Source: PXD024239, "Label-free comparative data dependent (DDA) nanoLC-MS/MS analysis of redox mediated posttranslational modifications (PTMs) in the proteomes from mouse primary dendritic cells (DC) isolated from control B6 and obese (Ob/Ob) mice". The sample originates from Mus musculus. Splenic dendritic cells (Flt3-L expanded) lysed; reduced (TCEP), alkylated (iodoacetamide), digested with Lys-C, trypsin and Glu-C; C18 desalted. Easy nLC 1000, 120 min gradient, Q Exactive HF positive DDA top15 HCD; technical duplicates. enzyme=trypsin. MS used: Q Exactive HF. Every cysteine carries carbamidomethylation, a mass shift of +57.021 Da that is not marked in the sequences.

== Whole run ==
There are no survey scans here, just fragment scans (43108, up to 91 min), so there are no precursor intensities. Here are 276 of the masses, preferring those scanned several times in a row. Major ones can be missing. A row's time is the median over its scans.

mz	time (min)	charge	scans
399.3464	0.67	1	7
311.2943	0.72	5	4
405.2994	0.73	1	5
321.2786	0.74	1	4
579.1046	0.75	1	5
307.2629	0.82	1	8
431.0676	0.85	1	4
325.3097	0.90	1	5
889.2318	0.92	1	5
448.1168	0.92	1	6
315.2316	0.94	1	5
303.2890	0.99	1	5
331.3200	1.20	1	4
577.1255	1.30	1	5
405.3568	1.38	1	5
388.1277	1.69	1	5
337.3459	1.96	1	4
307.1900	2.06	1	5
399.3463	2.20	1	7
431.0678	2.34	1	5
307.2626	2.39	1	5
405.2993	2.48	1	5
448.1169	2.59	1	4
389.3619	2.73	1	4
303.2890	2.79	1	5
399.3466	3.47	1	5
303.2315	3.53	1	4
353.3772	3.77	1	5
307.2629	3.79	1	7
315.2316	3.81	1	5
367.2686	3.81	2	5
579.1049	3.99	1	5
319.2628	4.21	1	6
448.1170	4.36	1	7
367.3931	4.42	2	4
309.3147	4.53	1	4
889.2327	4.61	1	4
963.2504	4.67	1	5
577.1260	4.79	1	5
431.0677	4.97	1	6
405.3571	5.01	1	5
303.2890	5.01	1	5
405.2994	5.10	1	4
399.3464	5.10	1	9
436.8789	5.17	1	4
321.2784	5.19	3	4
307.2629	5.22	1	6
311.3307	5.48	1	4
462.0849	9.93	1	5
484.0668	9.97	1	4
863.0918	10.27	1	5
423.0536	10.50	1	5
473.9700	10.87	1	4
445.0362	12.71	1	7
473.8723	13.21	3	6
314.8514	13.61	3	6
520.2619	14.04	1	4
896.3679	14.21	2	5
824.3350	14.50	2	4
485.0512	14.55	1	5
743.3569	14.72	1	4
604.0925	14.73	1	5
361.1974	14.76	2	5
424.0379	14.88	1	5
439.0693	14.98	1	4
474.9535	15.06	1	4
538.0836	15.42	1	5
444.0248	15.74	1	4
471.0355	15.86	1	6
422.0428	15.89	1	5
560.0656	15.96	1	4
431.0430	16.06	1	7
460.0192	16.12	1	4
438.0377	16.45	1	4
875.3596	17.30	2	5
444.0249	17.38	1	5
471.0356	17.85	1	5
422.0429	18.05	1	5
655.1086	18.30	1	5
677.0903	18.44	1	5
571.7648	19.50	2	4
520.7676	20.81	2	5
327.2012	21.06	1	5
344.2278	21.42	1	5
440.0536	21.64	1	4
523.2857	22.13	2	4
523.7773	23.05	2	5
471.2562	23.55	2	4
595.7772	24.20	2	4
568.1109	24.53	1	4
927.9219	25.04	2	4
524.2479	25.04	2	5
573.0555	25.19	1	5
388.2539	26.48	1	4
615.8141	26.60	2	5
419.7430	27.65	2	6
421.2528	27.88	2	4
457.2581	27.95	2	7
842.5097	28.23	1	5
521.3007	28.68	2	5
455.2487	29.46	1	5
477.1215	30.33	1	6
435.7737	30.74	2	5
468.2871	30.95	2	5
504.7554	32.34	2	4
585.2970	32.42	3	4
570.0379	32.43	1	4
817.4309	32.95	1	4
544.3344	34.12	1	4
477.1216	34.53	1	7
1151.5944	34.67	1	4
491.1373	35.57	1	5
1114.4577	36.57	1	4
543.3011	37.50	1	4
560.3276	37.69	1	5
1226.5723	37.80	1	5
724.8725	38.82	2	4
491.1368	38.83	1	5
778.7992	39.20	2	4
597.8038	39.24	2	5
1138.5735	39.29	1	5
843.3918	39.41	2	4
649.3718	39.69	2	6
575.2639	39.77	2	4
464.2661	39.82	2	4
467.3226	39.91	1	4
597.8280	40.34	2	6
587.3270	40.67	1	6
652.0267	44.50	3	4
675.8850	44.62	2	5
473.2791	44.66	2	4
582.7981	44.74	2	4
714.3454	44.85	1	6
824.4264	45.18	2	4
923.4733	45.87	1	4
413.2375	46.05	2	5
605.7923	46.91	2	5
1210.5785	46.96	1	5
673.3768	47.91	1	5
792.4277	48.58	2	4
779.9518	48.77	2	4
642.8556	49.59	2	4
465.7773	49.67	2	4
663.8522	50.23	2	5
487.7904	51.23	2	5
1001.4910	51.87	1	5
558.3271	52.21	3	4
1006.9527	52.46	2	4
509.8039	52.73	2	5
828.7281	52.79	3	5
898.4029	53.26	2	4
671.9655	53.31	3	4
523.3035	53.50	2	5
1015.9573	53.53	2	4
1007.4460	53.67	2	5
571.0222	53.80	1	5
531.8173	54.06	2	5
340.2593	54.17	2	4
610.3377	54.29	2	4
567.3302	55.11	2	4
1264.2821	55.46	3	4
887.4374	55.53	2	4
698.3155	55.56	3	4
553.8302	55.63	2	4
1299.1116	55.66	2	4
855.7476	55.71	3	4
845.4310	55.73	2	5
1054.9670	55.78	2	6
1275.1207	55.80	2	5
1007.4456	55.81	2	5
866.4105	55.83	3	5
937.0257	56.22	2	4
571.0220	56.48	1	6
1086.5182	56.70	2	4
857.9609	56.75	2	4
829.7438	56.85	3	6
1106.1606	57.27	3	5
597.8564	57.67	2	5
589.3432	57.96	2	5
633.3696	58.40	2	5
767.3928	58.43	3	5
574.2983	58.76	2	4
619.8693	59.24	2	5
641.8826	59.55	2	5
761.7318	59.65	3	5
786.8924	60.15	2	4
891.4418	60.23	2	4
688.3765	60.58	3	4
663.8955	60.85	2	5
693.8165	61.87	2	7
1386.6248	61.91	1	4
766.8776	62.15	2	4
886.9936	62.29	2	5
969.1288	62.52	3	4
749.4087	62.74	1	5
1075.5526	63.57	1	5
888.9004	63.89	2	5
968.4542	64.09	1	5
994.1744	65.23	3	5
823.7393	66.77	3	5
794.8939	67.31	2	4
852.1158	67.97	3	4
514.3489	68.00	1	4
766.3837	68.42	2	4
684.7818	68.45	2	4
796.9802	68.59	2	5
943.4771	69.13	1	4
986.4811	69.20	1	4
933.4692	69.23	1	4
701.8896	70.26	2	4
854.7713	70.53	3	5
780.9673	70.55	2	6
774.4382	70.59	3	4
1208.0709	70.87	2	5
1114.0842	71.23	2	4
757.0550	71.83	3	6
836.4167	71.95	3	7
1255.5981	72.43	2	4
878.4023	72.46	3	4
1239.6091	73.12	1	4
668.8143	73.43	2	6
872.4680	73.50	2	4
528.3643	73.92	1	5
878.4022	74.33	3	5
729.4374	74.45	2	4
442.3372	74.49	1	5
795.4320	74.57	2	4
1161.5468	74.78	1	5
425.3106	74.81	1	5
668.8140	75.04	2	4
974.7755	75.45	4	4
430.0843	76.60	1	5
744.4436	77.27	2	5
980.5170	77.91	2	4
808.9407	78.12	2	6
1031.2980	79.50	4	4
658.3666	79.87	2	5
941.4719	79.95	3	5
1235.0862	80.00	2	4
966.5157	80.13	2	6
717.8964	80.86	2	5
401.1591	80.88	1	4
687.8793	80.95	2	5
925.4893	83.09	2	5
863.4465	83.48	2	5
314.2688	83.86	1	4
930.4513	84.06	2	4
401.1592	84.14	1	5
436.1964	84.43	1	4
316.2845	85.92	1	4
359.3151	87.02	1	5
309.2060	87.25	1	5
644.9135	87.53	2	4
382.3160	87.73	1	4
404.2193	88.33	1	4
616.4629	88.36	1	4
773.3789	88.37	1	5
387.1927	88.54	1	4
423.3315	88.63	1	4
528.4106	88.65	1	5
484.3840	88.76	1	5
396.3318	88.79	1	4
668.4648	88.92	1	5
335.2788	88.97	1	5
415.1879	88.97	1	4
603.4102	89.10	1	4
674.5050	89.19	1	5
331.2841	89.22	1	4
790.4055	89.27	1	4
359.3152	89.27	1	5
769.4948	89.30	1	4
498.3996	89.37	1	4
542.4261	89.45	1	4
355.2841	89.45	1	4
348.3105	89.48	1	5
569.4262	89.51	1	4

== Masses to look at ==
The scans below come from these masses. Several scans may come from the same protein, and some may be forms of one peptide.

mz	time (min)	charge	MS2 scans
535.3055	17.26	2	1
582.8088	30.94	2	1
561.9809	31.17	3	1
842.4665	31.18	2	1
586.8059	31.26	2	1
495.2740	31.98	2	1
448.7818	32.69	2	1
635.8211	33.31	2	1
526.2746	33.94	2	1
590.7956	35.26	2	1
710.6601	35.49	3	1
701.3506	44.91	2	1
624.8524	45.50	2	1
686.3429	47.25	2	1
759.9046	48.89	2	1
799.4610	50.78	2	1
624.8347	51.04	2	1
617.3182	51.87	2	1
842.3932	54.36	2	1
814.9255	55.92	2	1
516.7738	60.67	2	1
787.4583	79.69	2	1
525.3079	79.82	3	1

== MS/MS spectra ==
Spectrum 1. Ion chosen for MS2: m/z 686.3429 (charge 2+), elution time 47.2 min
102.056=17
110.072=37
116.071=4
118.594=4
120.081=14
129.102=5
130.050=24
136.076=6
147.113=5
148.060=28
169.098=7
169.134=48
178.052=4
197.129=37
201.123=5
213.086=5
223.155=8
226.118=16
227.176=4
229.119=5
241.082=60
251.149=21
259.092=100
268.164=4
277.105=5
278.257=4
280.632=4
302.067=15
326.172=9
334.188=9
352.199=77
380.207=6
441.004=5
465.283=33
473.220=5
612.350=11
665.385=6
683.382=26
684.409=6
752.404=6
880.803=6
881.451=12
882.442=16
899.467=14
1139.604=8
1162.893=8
Candidates, best first: {"TLHIFASEPVEE": "99%"}
From: Integrin alpha-L (Itgal, P24063)
Annotation:
  102.056 E immonium
  110.072 H immonium
  120.081 F immonium
  130.050 y1-H2O
  148.060 y1
  197.129 b2-H2O
  201.123 internal VE-CO
  223.155 internal LH-CO
  229.119 internal VE
  251.149 internal LH
  259.092 y2-H2O
  277.105 y2
  326.172 internal EPV
  334.188 b3-H2O
  352.199 b3
  465.283 b4
  473.220 y4
  612.350 b5
  665.385 b6-H2O
  683.382 b6
  752.404 b7-H2O
  881.451 b8-H2O
  899.467 b8

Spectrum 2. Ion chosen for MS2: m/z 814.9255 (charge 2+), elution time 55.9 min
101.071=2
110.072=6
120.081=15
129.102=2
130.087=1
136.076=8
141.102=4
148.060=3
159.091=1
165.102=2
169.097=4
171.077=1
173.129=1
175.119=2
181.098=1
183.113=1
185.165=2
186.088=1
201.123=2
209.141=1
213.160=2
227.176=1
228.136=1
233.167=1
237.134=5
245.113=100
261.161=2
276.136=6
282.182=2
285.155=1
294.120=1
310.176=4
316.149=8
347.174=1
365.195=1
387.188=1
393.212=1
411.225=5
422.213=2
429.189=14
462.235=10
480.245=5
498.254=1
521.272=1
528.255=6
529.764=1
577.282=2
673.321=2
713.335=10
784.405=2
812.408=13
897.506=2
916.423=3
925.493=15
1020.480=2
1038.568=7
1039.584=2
Candidates, best first: {"YQHVGQVLLFQAPE": "99%"}
From: Integrin alpha-L (Itgal, P24063)
Annotation:
  101.071 Q immonium
  110.072 H immonium
  120.081 F immonium
  136.076 Y immonium
  141.102 internal AP-CO
  148.060 y1
  169.097 internal AP
  185.165 internal VL-CO
  186.088 internal GQ
  209.141 internal HV-CO
  213.160 internal VL
  227.176 internal LL
  228.136 internal QV
  233.167 internal LF-CO
  237.134 internal HV
  245.113 y2
  261.161 internal LF
  276.136 internal FQ
  285.155 internal VGQ
  316.149 y3
  347.174 internal FQA
  365.195 internal QHV
  422.213 internal QHVG
  429.189 b3
  528.255 b4
  713.335 b6
  784.405 a7
  812.408 b7
  925.493 b8
  1038.568 b9

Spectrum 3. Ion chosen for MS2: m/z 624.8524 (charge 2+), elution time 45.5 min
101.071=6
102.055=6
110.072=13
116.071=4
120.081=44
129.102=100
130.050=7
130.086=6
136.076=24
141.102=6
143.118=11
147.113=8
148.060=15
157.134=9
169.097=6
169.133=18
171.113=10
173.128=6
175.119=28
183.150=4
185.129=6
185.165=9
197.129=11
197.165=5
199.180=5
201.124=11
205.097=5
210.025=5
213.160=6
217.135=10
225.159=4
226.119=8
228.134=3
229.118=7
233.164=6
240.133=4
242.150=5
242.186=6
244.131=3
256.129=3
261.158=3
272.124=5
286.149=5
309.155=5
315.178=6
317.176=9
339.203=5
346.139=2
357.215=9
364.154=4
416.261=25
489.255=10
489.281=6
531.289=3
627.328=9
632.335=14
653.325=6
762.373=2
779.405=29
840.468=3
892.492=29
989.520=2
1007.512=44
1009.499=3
Candidates, best first: {"LKDLFTDLQR": "99%"}
From: Integrin alpha-L (Itgal, P24063)
Annotation:
  101.071 Q immonium
  120.081 F immonium
  175.119 y1
  225.159 b2-NH3
  242.186 b2
  286.149 y2-NH3
  339.203 b3-H2O
  346.139 internal FTD-H2O
  357.215 b3
  364.154 internal FTD
  416.261 y3
  531.289 y4
  632.335 y5
  762.373 y6-NH3
  779.405 y6
  892.492 y7
  1007.512 y8

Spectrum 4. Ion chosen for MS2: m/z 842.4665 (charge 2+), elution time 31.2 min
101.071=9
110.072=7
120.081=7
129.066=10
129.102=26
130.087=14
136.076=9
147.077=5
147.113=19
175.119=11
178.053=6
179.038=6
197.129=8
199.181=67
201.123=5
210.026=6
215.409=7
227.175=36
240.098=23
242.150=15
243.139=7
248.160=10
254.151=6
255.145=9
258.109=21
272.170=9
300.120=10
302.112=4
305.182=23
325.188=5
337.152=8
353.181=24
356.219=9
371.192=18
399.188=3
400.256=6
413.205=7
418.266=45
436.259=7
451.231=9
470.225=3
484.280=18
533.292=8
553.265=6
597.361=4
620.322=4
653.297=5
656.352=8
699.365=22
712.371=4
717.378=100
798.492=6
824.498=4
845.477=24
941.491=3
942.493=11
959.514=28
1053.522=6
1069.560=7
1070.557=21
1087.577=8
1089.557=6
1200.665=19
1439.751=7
Candidates, best first: {"LIEQLQNKPSDLGTK": "99%"}
From: Stress-induced-phosphoprotein 1 (Stip1, Q60864)
Annotation:
  101.071 Q immonium
  129.102 y1-H2O
  130.087 y1-NH3
  147.113 y1
  199.181 a2
  227.175 b2
  240.098 internal EQ-H2O
  242.150 internal QL
  248.160 y2
  258.109 internal EQ
  300.120 internal PSD
  305.182 y3
  353.181 internal IEQ-H2O
  356.219 b3
  371.192 internal IEQ
  400.256 y4-H2O
  413.205 internal PSDL
  418.266 y4
  470.225 internal PSDLG
  484.280 b4
  533.292 y5
  597.361 b5
  620.322 y6
  656.352 y12-NH3++
  699.365 y7-H2O
  717.378 y7
  845.477 y8
  942.493 y9-NH3
  959.514 y9
  1069.560 y10-H2O
  1070.557 y10-NH3
  1087.577 y10
  1200.665 y11
  1439.751 y13-H2O

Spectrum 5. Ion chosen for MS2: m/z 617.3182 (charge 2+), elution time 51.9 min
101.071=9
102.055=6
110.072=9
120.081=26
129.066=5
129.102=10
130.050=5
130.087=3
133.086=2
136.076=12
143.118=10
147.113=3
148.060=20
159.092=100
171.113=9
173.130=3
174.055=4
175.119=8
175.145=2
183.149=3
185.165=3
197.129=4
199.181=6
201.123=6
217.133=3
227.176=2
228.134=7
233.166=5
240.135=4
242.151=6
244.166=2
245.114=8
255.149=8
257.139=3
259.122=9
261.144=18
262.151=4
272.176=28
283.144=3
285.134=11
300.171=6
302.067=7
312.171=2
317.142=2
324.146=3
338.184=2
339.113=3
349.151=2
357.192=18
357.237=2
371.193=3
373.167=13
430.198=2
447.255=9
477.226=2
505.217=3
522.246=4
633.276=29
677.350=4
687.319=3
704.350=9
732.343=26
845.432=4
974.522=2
Candidates, best first: {"HFGYQVLQIE": "99%"}
From: Integrin alpha-L (Itgal, P24063)
Annotation:
  101.071 Q immonium
  102.055 E immonium
  110.072 H immonium
  120.081 F immonium
  130.050 y1-H2O
  136.076 Y immonium
  148.060 y1
  257.139 a2
  261.144 y2
  285.134 b2
  317.142 b5++
  324.146 b3-H2O
  349.151 internal GYQ
  371.193 y3-H2O
  477.226 a4
  505.217 b4
  633.276 b5
  704.350 a6
  732.343 b6
  845.432 b7

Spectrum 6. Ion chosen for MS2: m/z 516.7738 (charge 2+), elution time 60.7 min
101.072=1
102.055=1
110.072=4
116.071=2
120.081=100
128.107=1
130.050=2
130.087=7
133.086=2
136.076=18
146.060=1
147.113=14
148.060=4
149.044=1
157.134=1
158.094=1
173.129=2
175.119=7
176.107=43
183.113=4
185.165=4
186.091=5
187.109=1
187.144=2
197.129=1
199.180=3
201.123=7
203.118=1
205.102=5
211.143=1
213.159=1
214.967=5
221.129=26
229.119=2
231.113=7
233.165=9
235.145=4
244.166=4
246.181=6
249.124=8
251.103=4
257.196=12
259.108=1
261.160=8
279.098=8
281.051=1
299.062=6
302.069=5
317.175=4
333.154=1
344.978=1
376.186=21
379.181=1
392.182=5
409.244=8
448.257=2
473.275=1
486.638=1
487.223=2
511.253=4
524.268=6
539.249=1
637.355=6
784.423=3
Candidates, best first: {"FTFLDYVK": "99%"}
From: Integrin alpha-L (Itgal, P24063)
Annotation:
  120.081 F immonium
  130.087 y1-NH3
  136.076 Y immonium
  147.113 y1
  201.123 internal LD-CO
  221.129 a2
  229.119 internal LD
  231.113 b2-H2O
  233.165 internal FL-CO
  246.181 y2
  249.124 b2
  251.103 internal DY-CO
  261.160 internal FL
  279.098 internal DY
  376.186 internal FLD
  392.182 internal LDY
  409.244 y3
  524.268 y4
  539.249 internal FLDY
  637.355 y5
  784.423 y6

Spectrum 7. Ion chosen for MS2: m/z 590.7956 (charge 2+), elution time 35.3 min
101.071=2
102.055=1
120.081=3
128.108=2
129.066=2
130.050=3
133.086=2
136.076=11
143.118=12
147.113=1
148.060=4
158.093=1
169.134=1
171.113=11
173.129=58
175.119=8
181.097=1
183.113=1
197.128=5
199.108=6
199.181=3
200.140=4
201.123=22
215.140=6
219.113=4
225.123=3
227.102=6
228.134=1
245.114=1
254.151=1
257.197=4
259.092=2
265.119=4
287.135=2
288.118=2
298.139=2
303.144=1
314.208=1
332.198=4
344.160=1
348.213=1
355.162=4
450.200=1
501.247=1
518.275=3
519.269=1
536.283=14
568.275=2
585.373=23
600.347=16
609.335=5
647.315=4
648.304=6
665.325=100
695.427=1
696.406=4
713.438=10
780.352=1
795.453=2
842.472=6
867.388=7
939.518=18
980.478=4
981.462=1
Candidates, best first: {"SLLSDPTYRE": "99%"}
From: Stress-induced-phosphoprotein 1 (Stip1, Q60864)
Annotation:
  102.055 E immonium
  130.050 y1-H2O
  136.076 Y immonium
  148.060 y1
  171.113 internal PT-CO
  173.129 a2
  181.097 internal PT-H2O
  183.113 b2-H2O
  199.108 internal PT
  201.123 b2
  265.119 internal TY
  287.135 y2-NH3
  314.208 b3
  450.200 y3-NH3
  518.275 internal PTYR
  568.275 y4
  647.315 y5-H2O
  648.304 y5-NH3
  665.325 y5
  780.352 y6
  867.388 y7
  980.478 y8

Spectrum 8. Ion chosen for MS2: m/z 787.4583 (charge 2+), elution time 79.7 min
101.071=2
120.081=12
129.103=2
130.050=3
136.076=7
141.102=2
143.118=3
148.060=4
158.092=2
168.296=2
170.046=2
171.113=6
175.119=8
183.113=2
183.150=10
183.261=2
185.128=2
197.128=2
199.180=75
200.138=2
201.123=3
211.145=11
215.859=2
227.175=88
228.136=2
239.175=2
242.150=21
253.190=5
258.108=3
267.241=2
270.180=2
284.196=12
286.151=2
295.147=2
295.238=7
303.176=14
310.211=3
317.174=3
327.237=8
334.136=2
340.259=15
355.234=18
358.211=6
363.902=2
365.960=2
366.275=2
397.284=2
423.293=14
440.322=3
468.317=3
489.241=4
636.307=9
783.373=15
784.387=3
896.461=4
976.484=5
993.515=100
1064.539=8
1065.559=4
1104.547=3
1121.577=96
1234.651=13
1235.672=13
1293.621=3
Candidates, best first: {"LLLIGAPLFFGEQR": "99%"}
From: Integrin alpha-L (Itgal, P24063)
Annotation:
  101.071 Q immonium
  120.081 F immonium
  143.118 internal IG-CO
  158.092 y1-NH3
  171.113 internal IG
  175.119 y1
  183.150 internal PL-CO
  199.180 a2
  211.145 internal PL
  227.175 b2
  242.150 internal IGA
  258.108 internal EQ
  284.196 internal LIG
  286.151 y2-NH3
  303.176 y2
  340.259 b3
  355.234 internal LIGA
  358.211 internal PLF
  489.241 y4
  636.307 y5
  783.373 y6
  896.461 y7
  976.484 y8-NH3
  993.515 y8
  1064.539 y9
  1104.547 y10-NH3
  1121.577 y10
  1234.651 y11

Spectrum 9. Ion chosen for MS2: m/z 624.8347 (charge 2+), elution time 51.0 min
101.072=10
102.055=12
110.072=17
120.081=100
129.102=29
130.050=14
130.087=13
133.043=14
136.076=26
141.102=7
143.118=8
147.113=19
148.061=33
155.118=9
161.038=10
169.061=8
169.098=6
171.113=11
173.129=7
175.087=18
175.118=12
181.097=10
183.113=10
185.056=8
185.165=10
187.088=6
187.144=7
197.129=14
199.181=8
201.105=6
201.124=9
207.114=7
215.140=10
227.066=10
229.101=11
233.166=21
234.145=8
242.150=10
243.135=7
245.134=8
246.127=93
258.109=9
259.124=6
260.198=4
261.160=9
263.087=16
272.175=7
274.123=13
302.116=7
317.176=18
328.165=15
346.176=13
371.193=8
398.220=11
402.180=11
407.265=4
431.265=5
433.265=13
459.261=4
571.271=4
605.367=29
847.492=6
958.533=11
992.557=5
Candidates, best first: {"CIQLEPTFIK": "99%"}
From: Stress-induced-phosphoprotein 1 (Stip1, Q60864)
Annotation:
  101.072 Q immonium
  102.055 E immonium
  120.081 F immonium
  129.102 y1-H2O
  130.087 y1-NH3
  133.043 a1
  147.113 y1
  246.127 a2
  260.198 y2
  274.123 b2
  328.165 internal PTF-H2O
  346.176 internal PTF
  371.193 internal QLE
  402.180 b3
  407.265 y3
  459.261 internal PTFI
  605.367 y5
  847.492 y7
  958.533 y8-NH3

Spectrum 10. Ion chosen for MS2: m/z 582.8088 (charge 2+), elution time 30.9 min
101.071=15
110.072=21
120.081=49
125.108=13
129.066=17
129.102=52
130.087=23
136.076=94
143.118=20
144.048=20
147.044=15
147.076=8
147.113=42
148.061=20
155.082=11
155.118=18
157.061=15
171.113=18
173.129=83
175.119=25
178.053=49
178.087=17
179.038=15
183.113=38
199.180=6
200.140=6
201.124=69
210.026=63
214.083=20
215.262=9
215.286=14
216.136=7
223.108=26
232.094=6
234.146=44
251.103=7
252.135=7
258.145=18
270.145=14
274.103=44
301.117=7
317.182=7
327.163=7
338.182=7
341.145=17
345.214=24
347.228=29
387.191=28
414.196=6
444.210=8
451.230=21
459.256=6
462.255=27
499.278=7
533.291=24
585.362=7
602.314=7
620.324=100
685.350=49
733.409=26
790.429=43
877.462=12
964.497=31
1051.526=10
Candidates, best first: {"LSSSGISADLSK": "99%"}
From: Integrin alpha-L (Itgal, P24063)
Annotation:
  129.102 y1-H2O
  130.087 y1-NH3
  143.118 internal GI-CO
  147.113 y1
  171.113 internal GI
  173.129 a2
  183.113 b2-H2O
  201.124 b2
  214.083 internal SSG-H2O
  216.136 y2-H2O
  232.094 internal SSG
  234.146 y2
  258.145 internal SGI
  270.145 b3-H2O
  274.103 internal SAD
  347.228 y3
  414.196 b5-H2O
  462.255 y4
  533.291 y5
  602.314 y6-H2O
  620.324 y6
  685.350 b8-H2O
  733.409 y7
  790.429 y8
  877.462 y9
  964.497 y10
  1051.526 y11

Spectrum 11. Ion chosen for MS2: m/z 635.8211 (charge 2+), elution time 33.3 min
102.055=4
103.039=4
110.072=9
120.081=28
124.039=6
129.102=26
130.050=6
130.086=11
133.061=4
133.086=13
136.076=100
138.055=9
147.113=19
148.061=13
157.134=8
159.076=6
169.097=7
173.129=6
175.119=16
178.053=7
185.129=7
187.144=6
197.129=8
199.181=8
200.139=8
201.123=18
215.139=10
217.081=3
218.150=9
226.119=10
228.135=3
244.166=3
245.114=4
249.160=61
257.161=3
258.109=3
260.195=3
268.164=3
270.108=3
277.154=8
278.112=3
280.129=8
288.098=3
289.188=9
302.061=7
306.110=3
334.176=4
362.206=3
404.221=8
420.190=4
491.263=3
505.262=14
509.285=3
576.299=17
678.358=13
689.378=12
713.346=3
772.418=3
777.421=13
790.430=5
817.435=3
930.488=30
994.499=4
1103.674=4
Candidates, best first: {"YLGM[Oxidation]TLATDAAK": "99%"}
From: Integrin alpha-L (Itgal, P24063)
Annotation:
  129.102 y1-H2O
  130.086 y1-NH3
  136.076 Y immonium
  147.113 y1
  157.134 internal LA-CO
  185.129 internal LA
  187.144 internal TL-CO
  197.129 internal TL-H2O
  200.139 y2-H2O
  201.123 y2-NH3
  215.139 internal TL
  217.081 internal TD
  218.150 y2
  249.160 a2
  258.109 internal DAA
  277.154 b2
  289.188 y3
  306.110 internal GM[Oxidation]T
  334.176 b3
  505.262 y5
  576.299 y6
  689.378 y7
  772.418 y8-H2O
  790.430 y8
  930.488 y10-CH4SO

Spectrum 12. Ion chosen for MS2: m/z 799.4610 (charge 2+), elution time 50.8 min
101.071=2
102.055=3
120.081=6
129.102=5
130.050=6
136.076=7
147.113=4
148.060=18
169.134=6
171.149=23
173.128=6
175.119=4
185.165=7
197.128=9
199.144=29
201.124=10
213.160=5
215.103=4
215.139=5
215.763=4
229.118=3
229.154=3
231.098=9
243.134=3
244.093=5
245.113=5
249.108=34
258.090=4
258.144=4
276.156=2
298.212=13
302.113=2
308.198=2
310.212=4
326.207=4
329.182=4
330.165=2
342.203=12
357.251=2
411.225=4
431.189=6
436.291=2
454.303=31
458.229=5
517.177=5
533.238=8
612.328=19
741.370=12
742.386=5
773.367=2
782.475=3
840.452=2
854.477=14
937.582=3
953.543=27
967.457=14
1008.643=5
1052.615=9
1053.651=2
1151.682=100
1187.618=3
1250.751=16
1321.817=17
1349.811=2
Candidates, best first: {"VVVLSSRPVVDVVTE": "98%"}
From: Integrin alpha-L (Itgal, P24063)
Annotation:
  102.055 E immonium
  130.050 y1-H2O
  148.060 y1
  169.134 internal PV-CO
  171.149 a2
  173.128 internal LS-CO
  185.165 internal VL-CO
  197.128 internal PV
  199.144 b2
  201.124 internal LS
  213.160 internal VL
  215.103 internal VD
  231.098 y2-H2O
  249.108 y2
  298.212 b3
  330.165 y3-H2O
  411.225 internal PVVD
  937.582 b9
  1151.682 b11
  1187.618 y11
  1250.751 b12
  1321.817 a13
  1349.811 b13

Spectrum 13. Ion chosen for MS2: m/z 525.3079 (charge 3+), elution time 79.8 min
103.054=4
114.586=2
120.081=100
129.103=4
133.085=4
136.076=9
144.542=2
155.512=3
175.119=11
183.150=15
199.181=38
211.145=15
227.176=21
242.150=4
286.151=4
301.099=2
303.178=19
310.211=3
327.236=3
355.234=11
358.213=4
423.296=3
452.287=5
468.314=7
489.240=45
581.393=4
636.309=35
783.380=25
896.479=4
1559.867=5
The same neutral mass as scan 8, in a different charge state and at about the same time. Recurring here: that scan's b2, y1, y2, y4, y5 and y6.
Candidates, best first: {"LLLIGAPLFFGEQR": "99%"}
From: Integrin alpha-L (Itgal, P24063)
Annotation:
  120.081 F immonium
  175.119 y1
  183.150 internal PL-CO
  199.181 a2
  211.145 internal PL
  227.176 b2
  242.150 internal IGA
  286.151 y2-NH3
  303.178 y2
  355.234 internal LIGA
  358.213 internal PLF
  489.240 y4
  636.309 y5
  783.380 y6

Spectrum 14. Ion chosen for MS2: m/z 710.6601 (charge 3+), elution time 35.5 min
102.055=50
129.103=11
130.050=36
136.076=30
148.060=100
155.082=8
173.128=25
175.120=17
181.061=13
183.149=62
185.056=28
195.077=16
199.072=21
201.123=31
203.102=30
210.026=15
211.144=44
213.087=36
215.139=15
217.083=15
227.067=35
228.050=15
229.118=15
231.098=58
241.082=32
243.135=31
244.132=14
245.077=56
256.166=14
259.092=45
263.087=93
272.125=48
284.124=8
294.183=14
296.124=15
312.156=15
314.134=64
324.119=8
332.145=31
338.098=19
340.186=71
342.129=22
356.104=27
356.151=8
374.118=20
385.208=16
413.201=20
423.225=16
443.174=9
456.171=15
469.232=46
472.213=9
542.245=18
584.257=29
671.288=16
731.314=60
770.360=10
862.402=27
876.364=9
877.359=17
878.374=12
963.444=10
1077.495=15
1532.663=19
Candidates, best first: {"DGVVVGAPGEGDNTGGLYHCR": "90%"}
From: Integrin alpha-L (Itgal, P24063)
Annotation:
  102.055 E immonium
  136.076 Y immonium
  175.120 y1
  244.132 a3
  272.125 b3
  472.213 y3
  862.402 y7
  963.444 y8
  1077.495 y9
  1532.663 y14

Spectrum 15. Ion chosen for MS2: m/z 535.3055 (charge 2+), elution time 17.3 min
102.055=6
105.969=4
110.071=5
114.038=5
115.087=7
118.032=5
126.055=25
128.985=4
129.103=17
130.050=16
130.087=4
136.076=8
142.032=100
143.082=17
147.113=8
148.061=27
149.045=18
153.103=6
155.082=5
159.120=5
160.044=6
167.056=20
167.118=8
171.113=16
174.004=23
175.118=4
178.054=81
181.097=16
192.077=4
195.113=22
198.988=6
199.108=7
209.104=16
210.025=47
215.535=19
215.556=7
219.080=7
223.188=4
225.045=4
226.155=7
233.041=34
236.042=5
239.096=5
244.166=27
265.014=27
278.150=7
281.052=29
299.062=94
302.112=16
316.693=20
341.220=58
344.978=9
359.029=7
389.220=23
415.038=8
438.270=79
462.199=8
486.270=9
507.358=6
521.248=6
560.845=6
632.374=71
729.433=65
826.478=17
Candidates, best first: {"AATPPPPPPPK": "99%"}
From: Stress-induced-phosphoprotein 1 (Stip1, Q60864)
Annotation:
  115.087 a2
  129.103 y1-H2O
  130.087 y1-NH3
  143.082 b2
  147.113 y1
  226.155 y2-H2O
  244.166 y2
  316.693 y6++
  341.220 y3
  389.220 internal PPPP
  438.270 y4
  486.270 internal PPPPP
  632.374 y6
  729.433 y7
  826.478 y8

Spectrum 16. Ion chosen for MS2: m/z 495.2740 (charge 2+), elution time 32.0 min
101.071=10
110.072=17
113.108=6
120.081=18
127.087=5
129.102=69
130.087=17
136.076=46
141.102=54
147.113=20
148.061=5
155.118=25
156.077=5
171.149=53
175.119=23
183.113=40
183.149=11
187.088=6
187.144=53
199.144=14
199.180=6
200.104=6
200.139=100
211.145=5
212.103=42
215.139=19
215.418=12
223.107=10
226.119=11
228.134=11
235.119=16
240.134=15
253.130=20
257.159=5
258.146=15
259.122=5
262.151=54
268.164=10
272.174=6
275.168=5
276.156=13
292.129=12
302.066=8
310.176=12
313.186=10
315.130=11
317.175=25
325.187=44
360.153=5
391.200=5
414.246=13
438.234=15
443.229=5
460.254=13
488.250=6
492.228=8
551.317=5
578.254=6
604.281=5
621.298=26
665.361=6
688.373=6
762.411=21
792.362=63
Candidates, best first: {"NLPNLYQK": "99%"}
From: Stress-induced-phosphoprotein 1 (Stip1, Q60864)
Annotation:
  101.071 Q immonium
  129.102 y1-H2O
  130.087 y1-NH3
  136.076 Y immonium
  147.113 y1
  200.139 a2
  228.134 b2
  257.159 y2-H2O
  258.146 y2-NH3
  275.168 y2
  325.187 b3
  438.234 y3
  488.250 internal PNLY
  551.317 y4
  665.361 y5
  762.411 y6

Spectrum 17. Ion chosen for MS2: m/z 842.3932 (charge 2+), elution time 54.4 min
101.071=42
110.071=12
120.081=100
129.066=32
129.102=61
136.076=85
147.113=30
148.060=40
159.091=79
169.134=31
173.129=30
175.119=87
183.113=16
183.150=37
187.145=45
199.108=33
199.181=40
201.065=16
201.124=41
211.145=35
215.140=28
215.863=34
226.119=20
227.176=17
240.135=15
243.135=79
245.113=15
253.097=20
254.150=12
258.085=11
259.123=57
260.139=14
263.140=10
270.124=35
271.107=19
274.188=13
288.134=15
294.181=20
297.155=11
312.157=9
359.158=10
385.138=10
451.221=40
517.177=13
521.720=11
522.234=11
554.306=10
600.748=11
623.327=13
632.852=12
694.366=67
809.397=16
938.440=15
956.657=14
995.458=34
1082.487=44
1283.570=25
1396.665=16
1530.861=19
Candidates, best first: {"WTLSNSGEDAYWVR": "99%"}
From: Integrin alpha-L (Itgal, P24063)
Annotation:
  136.076 Y immonium
  159.091 W immonium
  175.119 y1
  260.139 a2
  270.124 b2-H2O
  274.188 y2
  288.134 b2
  623.327 y4
  694.366 y5
  809.397 y6
  938.440 y7
  995.458 y8
  1082.487 y9
  1283.570 y11
  1396.665 y12

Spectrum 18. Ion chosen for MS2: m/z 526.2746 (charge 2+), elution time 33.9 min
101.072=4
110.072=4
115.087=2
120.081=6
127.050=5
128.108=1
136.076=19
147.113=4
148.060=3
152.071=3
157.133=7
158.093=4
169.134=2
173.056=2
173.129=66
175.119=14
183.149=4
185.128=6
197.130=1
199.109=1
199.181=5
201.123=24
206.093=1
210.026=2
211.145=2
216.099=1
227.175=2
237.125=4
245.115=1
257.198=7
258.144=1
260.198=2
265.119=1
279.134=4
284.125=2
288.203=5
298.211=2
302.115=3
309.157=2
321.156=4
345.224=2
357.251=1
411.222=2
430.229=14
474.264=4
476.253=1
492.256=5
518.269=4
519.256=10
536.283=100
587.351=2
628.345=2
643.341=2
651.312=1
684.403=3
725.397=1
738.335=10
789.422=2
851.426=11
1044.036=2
Against scan 7, this peptide measures about 129.04 Da lighter. Recurring here: scan 7's b2. Moved by the same mass: that scan's y5 to 536.283 (y4 here), y6 to 651.312 (y5 here), y7 to 738.335 (y6 here), y8 to 851.426 (y7 here).
Candidates, best first: {"SLLSDPTYR": "98%"}
From: Stress-induced-phosphoprotein 1 (Stip1, Q60864)
Annotation:
  136.076 Y immonium
  158.093 y1-NH3
  173.129 a2
  175.119 y1
  199.109 internal PT
  199.181 internal LL-CO
  201.123 b2
  227.175 internal LL
  237.125 internal TY-CO
  265.119 internal TY
  321.156 y2-NH3
  518.269 y4-H2O
  519.256 y4-NH3
  536.283 y4
  651.312 y5
  738.335 y6
  851.426 y7

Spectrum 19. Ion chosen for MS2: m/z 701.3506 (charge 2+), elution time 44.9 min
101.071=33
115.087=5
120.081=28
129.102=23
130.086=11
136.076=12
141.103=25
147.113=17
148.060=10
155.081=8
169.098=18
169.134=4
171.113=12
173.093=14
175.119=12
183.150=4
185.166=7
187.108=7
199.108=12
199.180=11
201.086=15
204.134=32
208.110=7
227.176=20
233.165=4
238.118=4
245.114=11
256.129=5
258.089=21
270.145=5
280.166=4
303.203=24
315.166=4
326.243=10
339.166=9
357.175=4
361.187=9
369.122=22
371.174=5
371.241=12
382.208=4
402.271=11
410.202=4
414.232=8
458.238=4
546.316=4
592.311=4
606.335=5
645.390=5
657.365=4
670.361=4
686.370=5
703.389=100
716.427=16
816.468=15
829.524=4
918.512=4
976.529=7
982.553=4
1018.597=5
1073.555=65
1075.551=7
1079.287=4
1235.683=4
Candidates, best first: {"AEQPCLPGVQFR": "99%"}
From: Integrin alpha-L (Itgal, P24063)
Annotation:
  101.071 Q immonium
  120.081 F immonium
  173.093 a2
  175.119 y1
  201.086 b2
  371.174 internal PCL
  382.208 internal PGVQ
  606.335 y5
  703.389 y6
  816.468 y7
  1073.555 y9

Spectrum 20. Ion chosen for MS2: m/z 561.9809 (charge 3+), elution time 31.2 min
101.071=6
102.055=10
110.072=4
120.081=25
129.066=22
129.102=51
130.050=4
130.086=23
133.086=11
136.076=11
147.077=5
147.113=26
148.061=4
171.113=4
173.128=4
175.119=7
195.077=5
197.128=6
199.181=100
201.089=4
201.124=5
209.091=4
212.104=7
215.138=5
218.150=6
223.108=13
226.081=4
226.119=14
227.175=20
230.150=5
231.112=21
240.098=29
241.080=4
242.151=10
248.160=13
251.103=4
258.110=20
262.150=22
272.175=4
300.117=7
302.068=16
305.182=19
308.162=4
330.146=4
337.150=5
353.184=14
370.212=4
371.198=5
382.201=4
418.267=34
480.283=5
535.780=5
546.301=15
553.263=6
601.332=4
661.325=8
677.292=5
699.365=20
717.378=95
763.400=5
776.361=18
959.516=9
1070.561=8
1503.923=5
The same neutral mass as scan 4, in a different charge state and at about the same time. Recurring here: scan 4's b2, y1, y2, y3, y4, y7 and y9.
Candidates, best first: {"LIEQLQNKPSDLGTK": "99%"}
From: Stress-induced-phosphoprotein 1 (Stip1, Q60864)
Annotation:
  101.071 Q immonium
  102.055 E immonium
  129.102 y1-H2O
  130.086 y1-NH3
  147.113 y1
  171.113 internal LG
  199.181 a2
  201.124 y4-NH3++
  227.175 b2
  230.150 y2-H2O
  240.098 internal EQ-H2O
  242.151 internal QL
  248.160 y2
  258.110 internal EQ
  300.117 internal PSD
  305.182 y3
  418.267 y4
  535.780 y10-NH3++
  699.365 y7-H2O
  717.378 y7
  959.516 y9

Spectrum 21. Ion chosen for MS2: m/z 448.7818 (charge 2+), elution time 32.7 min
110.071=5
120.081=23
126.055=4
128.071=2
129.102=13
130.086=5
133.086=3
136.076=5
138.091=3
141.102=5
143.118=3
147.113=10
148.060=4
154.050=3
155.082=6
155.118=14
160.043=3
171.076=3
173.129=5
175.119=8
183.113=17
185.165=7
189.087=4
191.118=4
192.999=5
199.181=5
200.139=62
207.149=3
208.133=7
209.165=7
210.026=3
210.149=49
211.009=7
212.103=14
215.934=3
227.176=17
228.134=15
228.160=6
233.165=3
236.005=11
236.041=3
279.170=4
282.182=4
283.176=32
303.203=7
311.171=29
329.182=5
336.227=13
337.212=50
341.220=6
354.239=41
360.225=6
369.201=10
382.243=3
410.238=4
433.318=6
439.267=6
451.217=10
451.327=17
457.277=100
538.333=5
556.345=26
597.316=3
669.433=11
Candidates, best first: {"NLIVPGGVK": "99%"}
From: Dihydropyrimidinase-related protein 2 (Dpysl2, O08553) (or a close relative)
Annotation:
  129.102 y1-H2O
  130.086 y1-NH3
  147.113 y1
  200.139 a2
  212.103 internal PGG
  228.134 b2
  303.203 y3
  311.171 internal VPGG
  341.220 b3
  360.225 y4
  457.277 y5
  556.345 y6
  669.433 y7

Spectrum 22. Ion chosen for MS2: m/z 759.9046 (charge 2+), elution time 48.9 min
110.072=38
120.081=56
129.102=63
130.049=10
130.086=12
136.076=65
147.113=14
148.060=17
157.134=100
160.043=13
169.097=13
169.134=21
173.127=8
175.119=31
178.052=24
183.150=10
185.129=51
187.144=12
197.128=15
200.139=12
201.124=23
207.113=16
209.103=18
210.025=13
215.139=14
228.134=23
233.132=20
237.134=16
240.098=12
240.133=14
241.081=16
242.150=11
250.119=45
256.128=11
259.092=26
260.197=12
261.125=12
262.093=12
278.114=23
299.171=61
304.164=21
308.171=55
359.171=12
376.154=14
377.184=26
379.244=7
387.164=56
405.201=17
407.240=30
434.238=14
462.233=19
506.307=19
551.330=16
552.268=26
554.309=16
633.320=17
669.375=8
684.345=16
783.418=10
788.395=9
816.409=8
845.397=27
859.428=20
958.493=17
Candidates, best first: {"AINYVVAHVFKEE": "99%"}
From: Integrin alpha-L (Itgal, P24063)
Annotation:
  110.072 H immonium
  120.081 F immonium
  130.049 y1-H2O
  136.076 Y immonium
  148.060 y1
  157.134 a2
  185.129 b2
  259.092 y2-H2O
  299.171 b3
  308.171 internal VAH
  377.184 internal NYV
  405.201 y3
  407.240 internal VVAH
  434.238 a4
  462.233 b4
  552.268 y4
  633.320 y5-H2O
  788.395 y6
  859.428 y7
  958.493 y8

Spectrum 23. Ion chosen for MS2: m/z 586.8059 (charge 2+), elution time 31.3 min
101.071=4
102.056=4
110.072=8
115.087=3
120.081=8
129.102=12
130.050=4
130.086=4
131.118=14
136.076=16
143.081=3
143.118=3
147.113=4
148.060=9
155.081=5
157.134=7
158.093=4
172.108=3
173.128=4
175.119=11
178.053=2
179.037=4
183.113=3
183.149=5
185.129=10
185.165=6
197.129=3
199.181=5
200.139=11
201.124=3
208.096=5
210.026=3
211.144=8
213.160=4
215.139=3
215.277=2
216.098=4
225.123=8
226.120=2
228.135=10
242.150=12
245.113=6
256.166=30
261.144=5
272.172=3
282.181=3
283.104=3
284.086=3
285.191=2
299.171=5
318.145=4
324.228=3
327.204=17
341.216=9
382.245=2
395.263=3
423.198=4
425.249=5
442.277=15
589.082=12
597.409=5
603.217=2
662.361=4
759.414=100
Candidates, best first: {"LQGDPGYPLGR": "99%"}
From: Integrin alpha-L (Itgal, P24063)
Annotation:
  101.071 Q immonium
  136.076 Y immonium
  158.093 y1-NH3
  175.119 y1
  225.123 b2-NH3
  242.150 b2
  299.171 b3
  318.145 internal PGY
  425.249 y4-NH3
  442.277 y4
  662.361 y6
  759.414 y7

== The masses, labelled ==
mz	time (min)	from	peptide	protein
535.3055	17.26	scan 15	AATPPPPPPPK	Stip1
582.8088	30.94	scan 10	LSSSGISADLSK	Itgal
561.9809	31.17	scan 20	LIEQLQNKPSDLGTK	Stip1
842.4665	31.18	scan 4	LIEQLQNKPSDLGTK	Stip1
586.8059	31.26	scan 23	LQGDPGYPLGR	Itgal
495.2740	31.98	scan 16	NLPNLYQK	Stip1
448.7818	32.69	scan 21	NLIVPGGVK	Dpysl2 (or a close relative)
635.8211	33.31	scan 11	YLGM[Oxidation]TLATDAAK	Itgal
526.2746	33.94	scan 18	SLLSDPTYR	Stip1
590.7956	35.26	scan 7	SLLSDPTYRE	Stip1
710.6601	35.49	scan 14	DGVVVGAPGEGDNTGGLYHCR	Itgal
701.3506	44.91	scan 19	AEQPCLPGVQFR	Itgal
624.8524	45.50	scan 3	LKDLFTDLQR	Itgal
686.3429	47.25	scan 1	TLHIFASEPVEE	Itgal
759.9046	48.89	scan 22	AINYVVAHVFKEE	Itgal
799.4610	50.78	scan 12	VVVLSSRPVVDVVTE	Itgal
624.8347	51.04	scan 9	CIQLEPTFIK	Stip1
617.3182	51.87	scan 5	HFGYQVLQIE	Itgal
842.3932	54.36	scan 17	WTLSNSGEDAYWVR	Itgal
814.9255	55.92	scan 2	YQHVGQVLLFQAPE	Itgal
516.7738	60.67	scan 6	FTFLDYVK	Itgal
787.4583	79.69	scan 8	LLLIGAPLFFGEQR	Itgal
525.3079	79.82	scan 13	LLLIGAPLFFGEQR	Itgal

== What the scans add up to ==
- Scans 1, 2, 3, 5, 6, 8, 10, 11, 12, 13, 14, 17, 19, 22 and 23: 14 peptides of Integrin alpha-L (Itgal, P24063). These scans cover residues 41-71, 91-102, 203-210, 234-246, 296-307, 318-327, 347-358, 425-438, 475-488, 508-518, 605-619, 801-814 and 1006-1017 of its 1162 residues.
- Scans 4, 7, 9, 15, 16, 18 and 20: 6 peptides of Stress-induced-phosphoprotein 1 (Stip1, Q60864). These scans cover residues 129-136, 145-169, 196-206 and 420-429 of its 543 residues.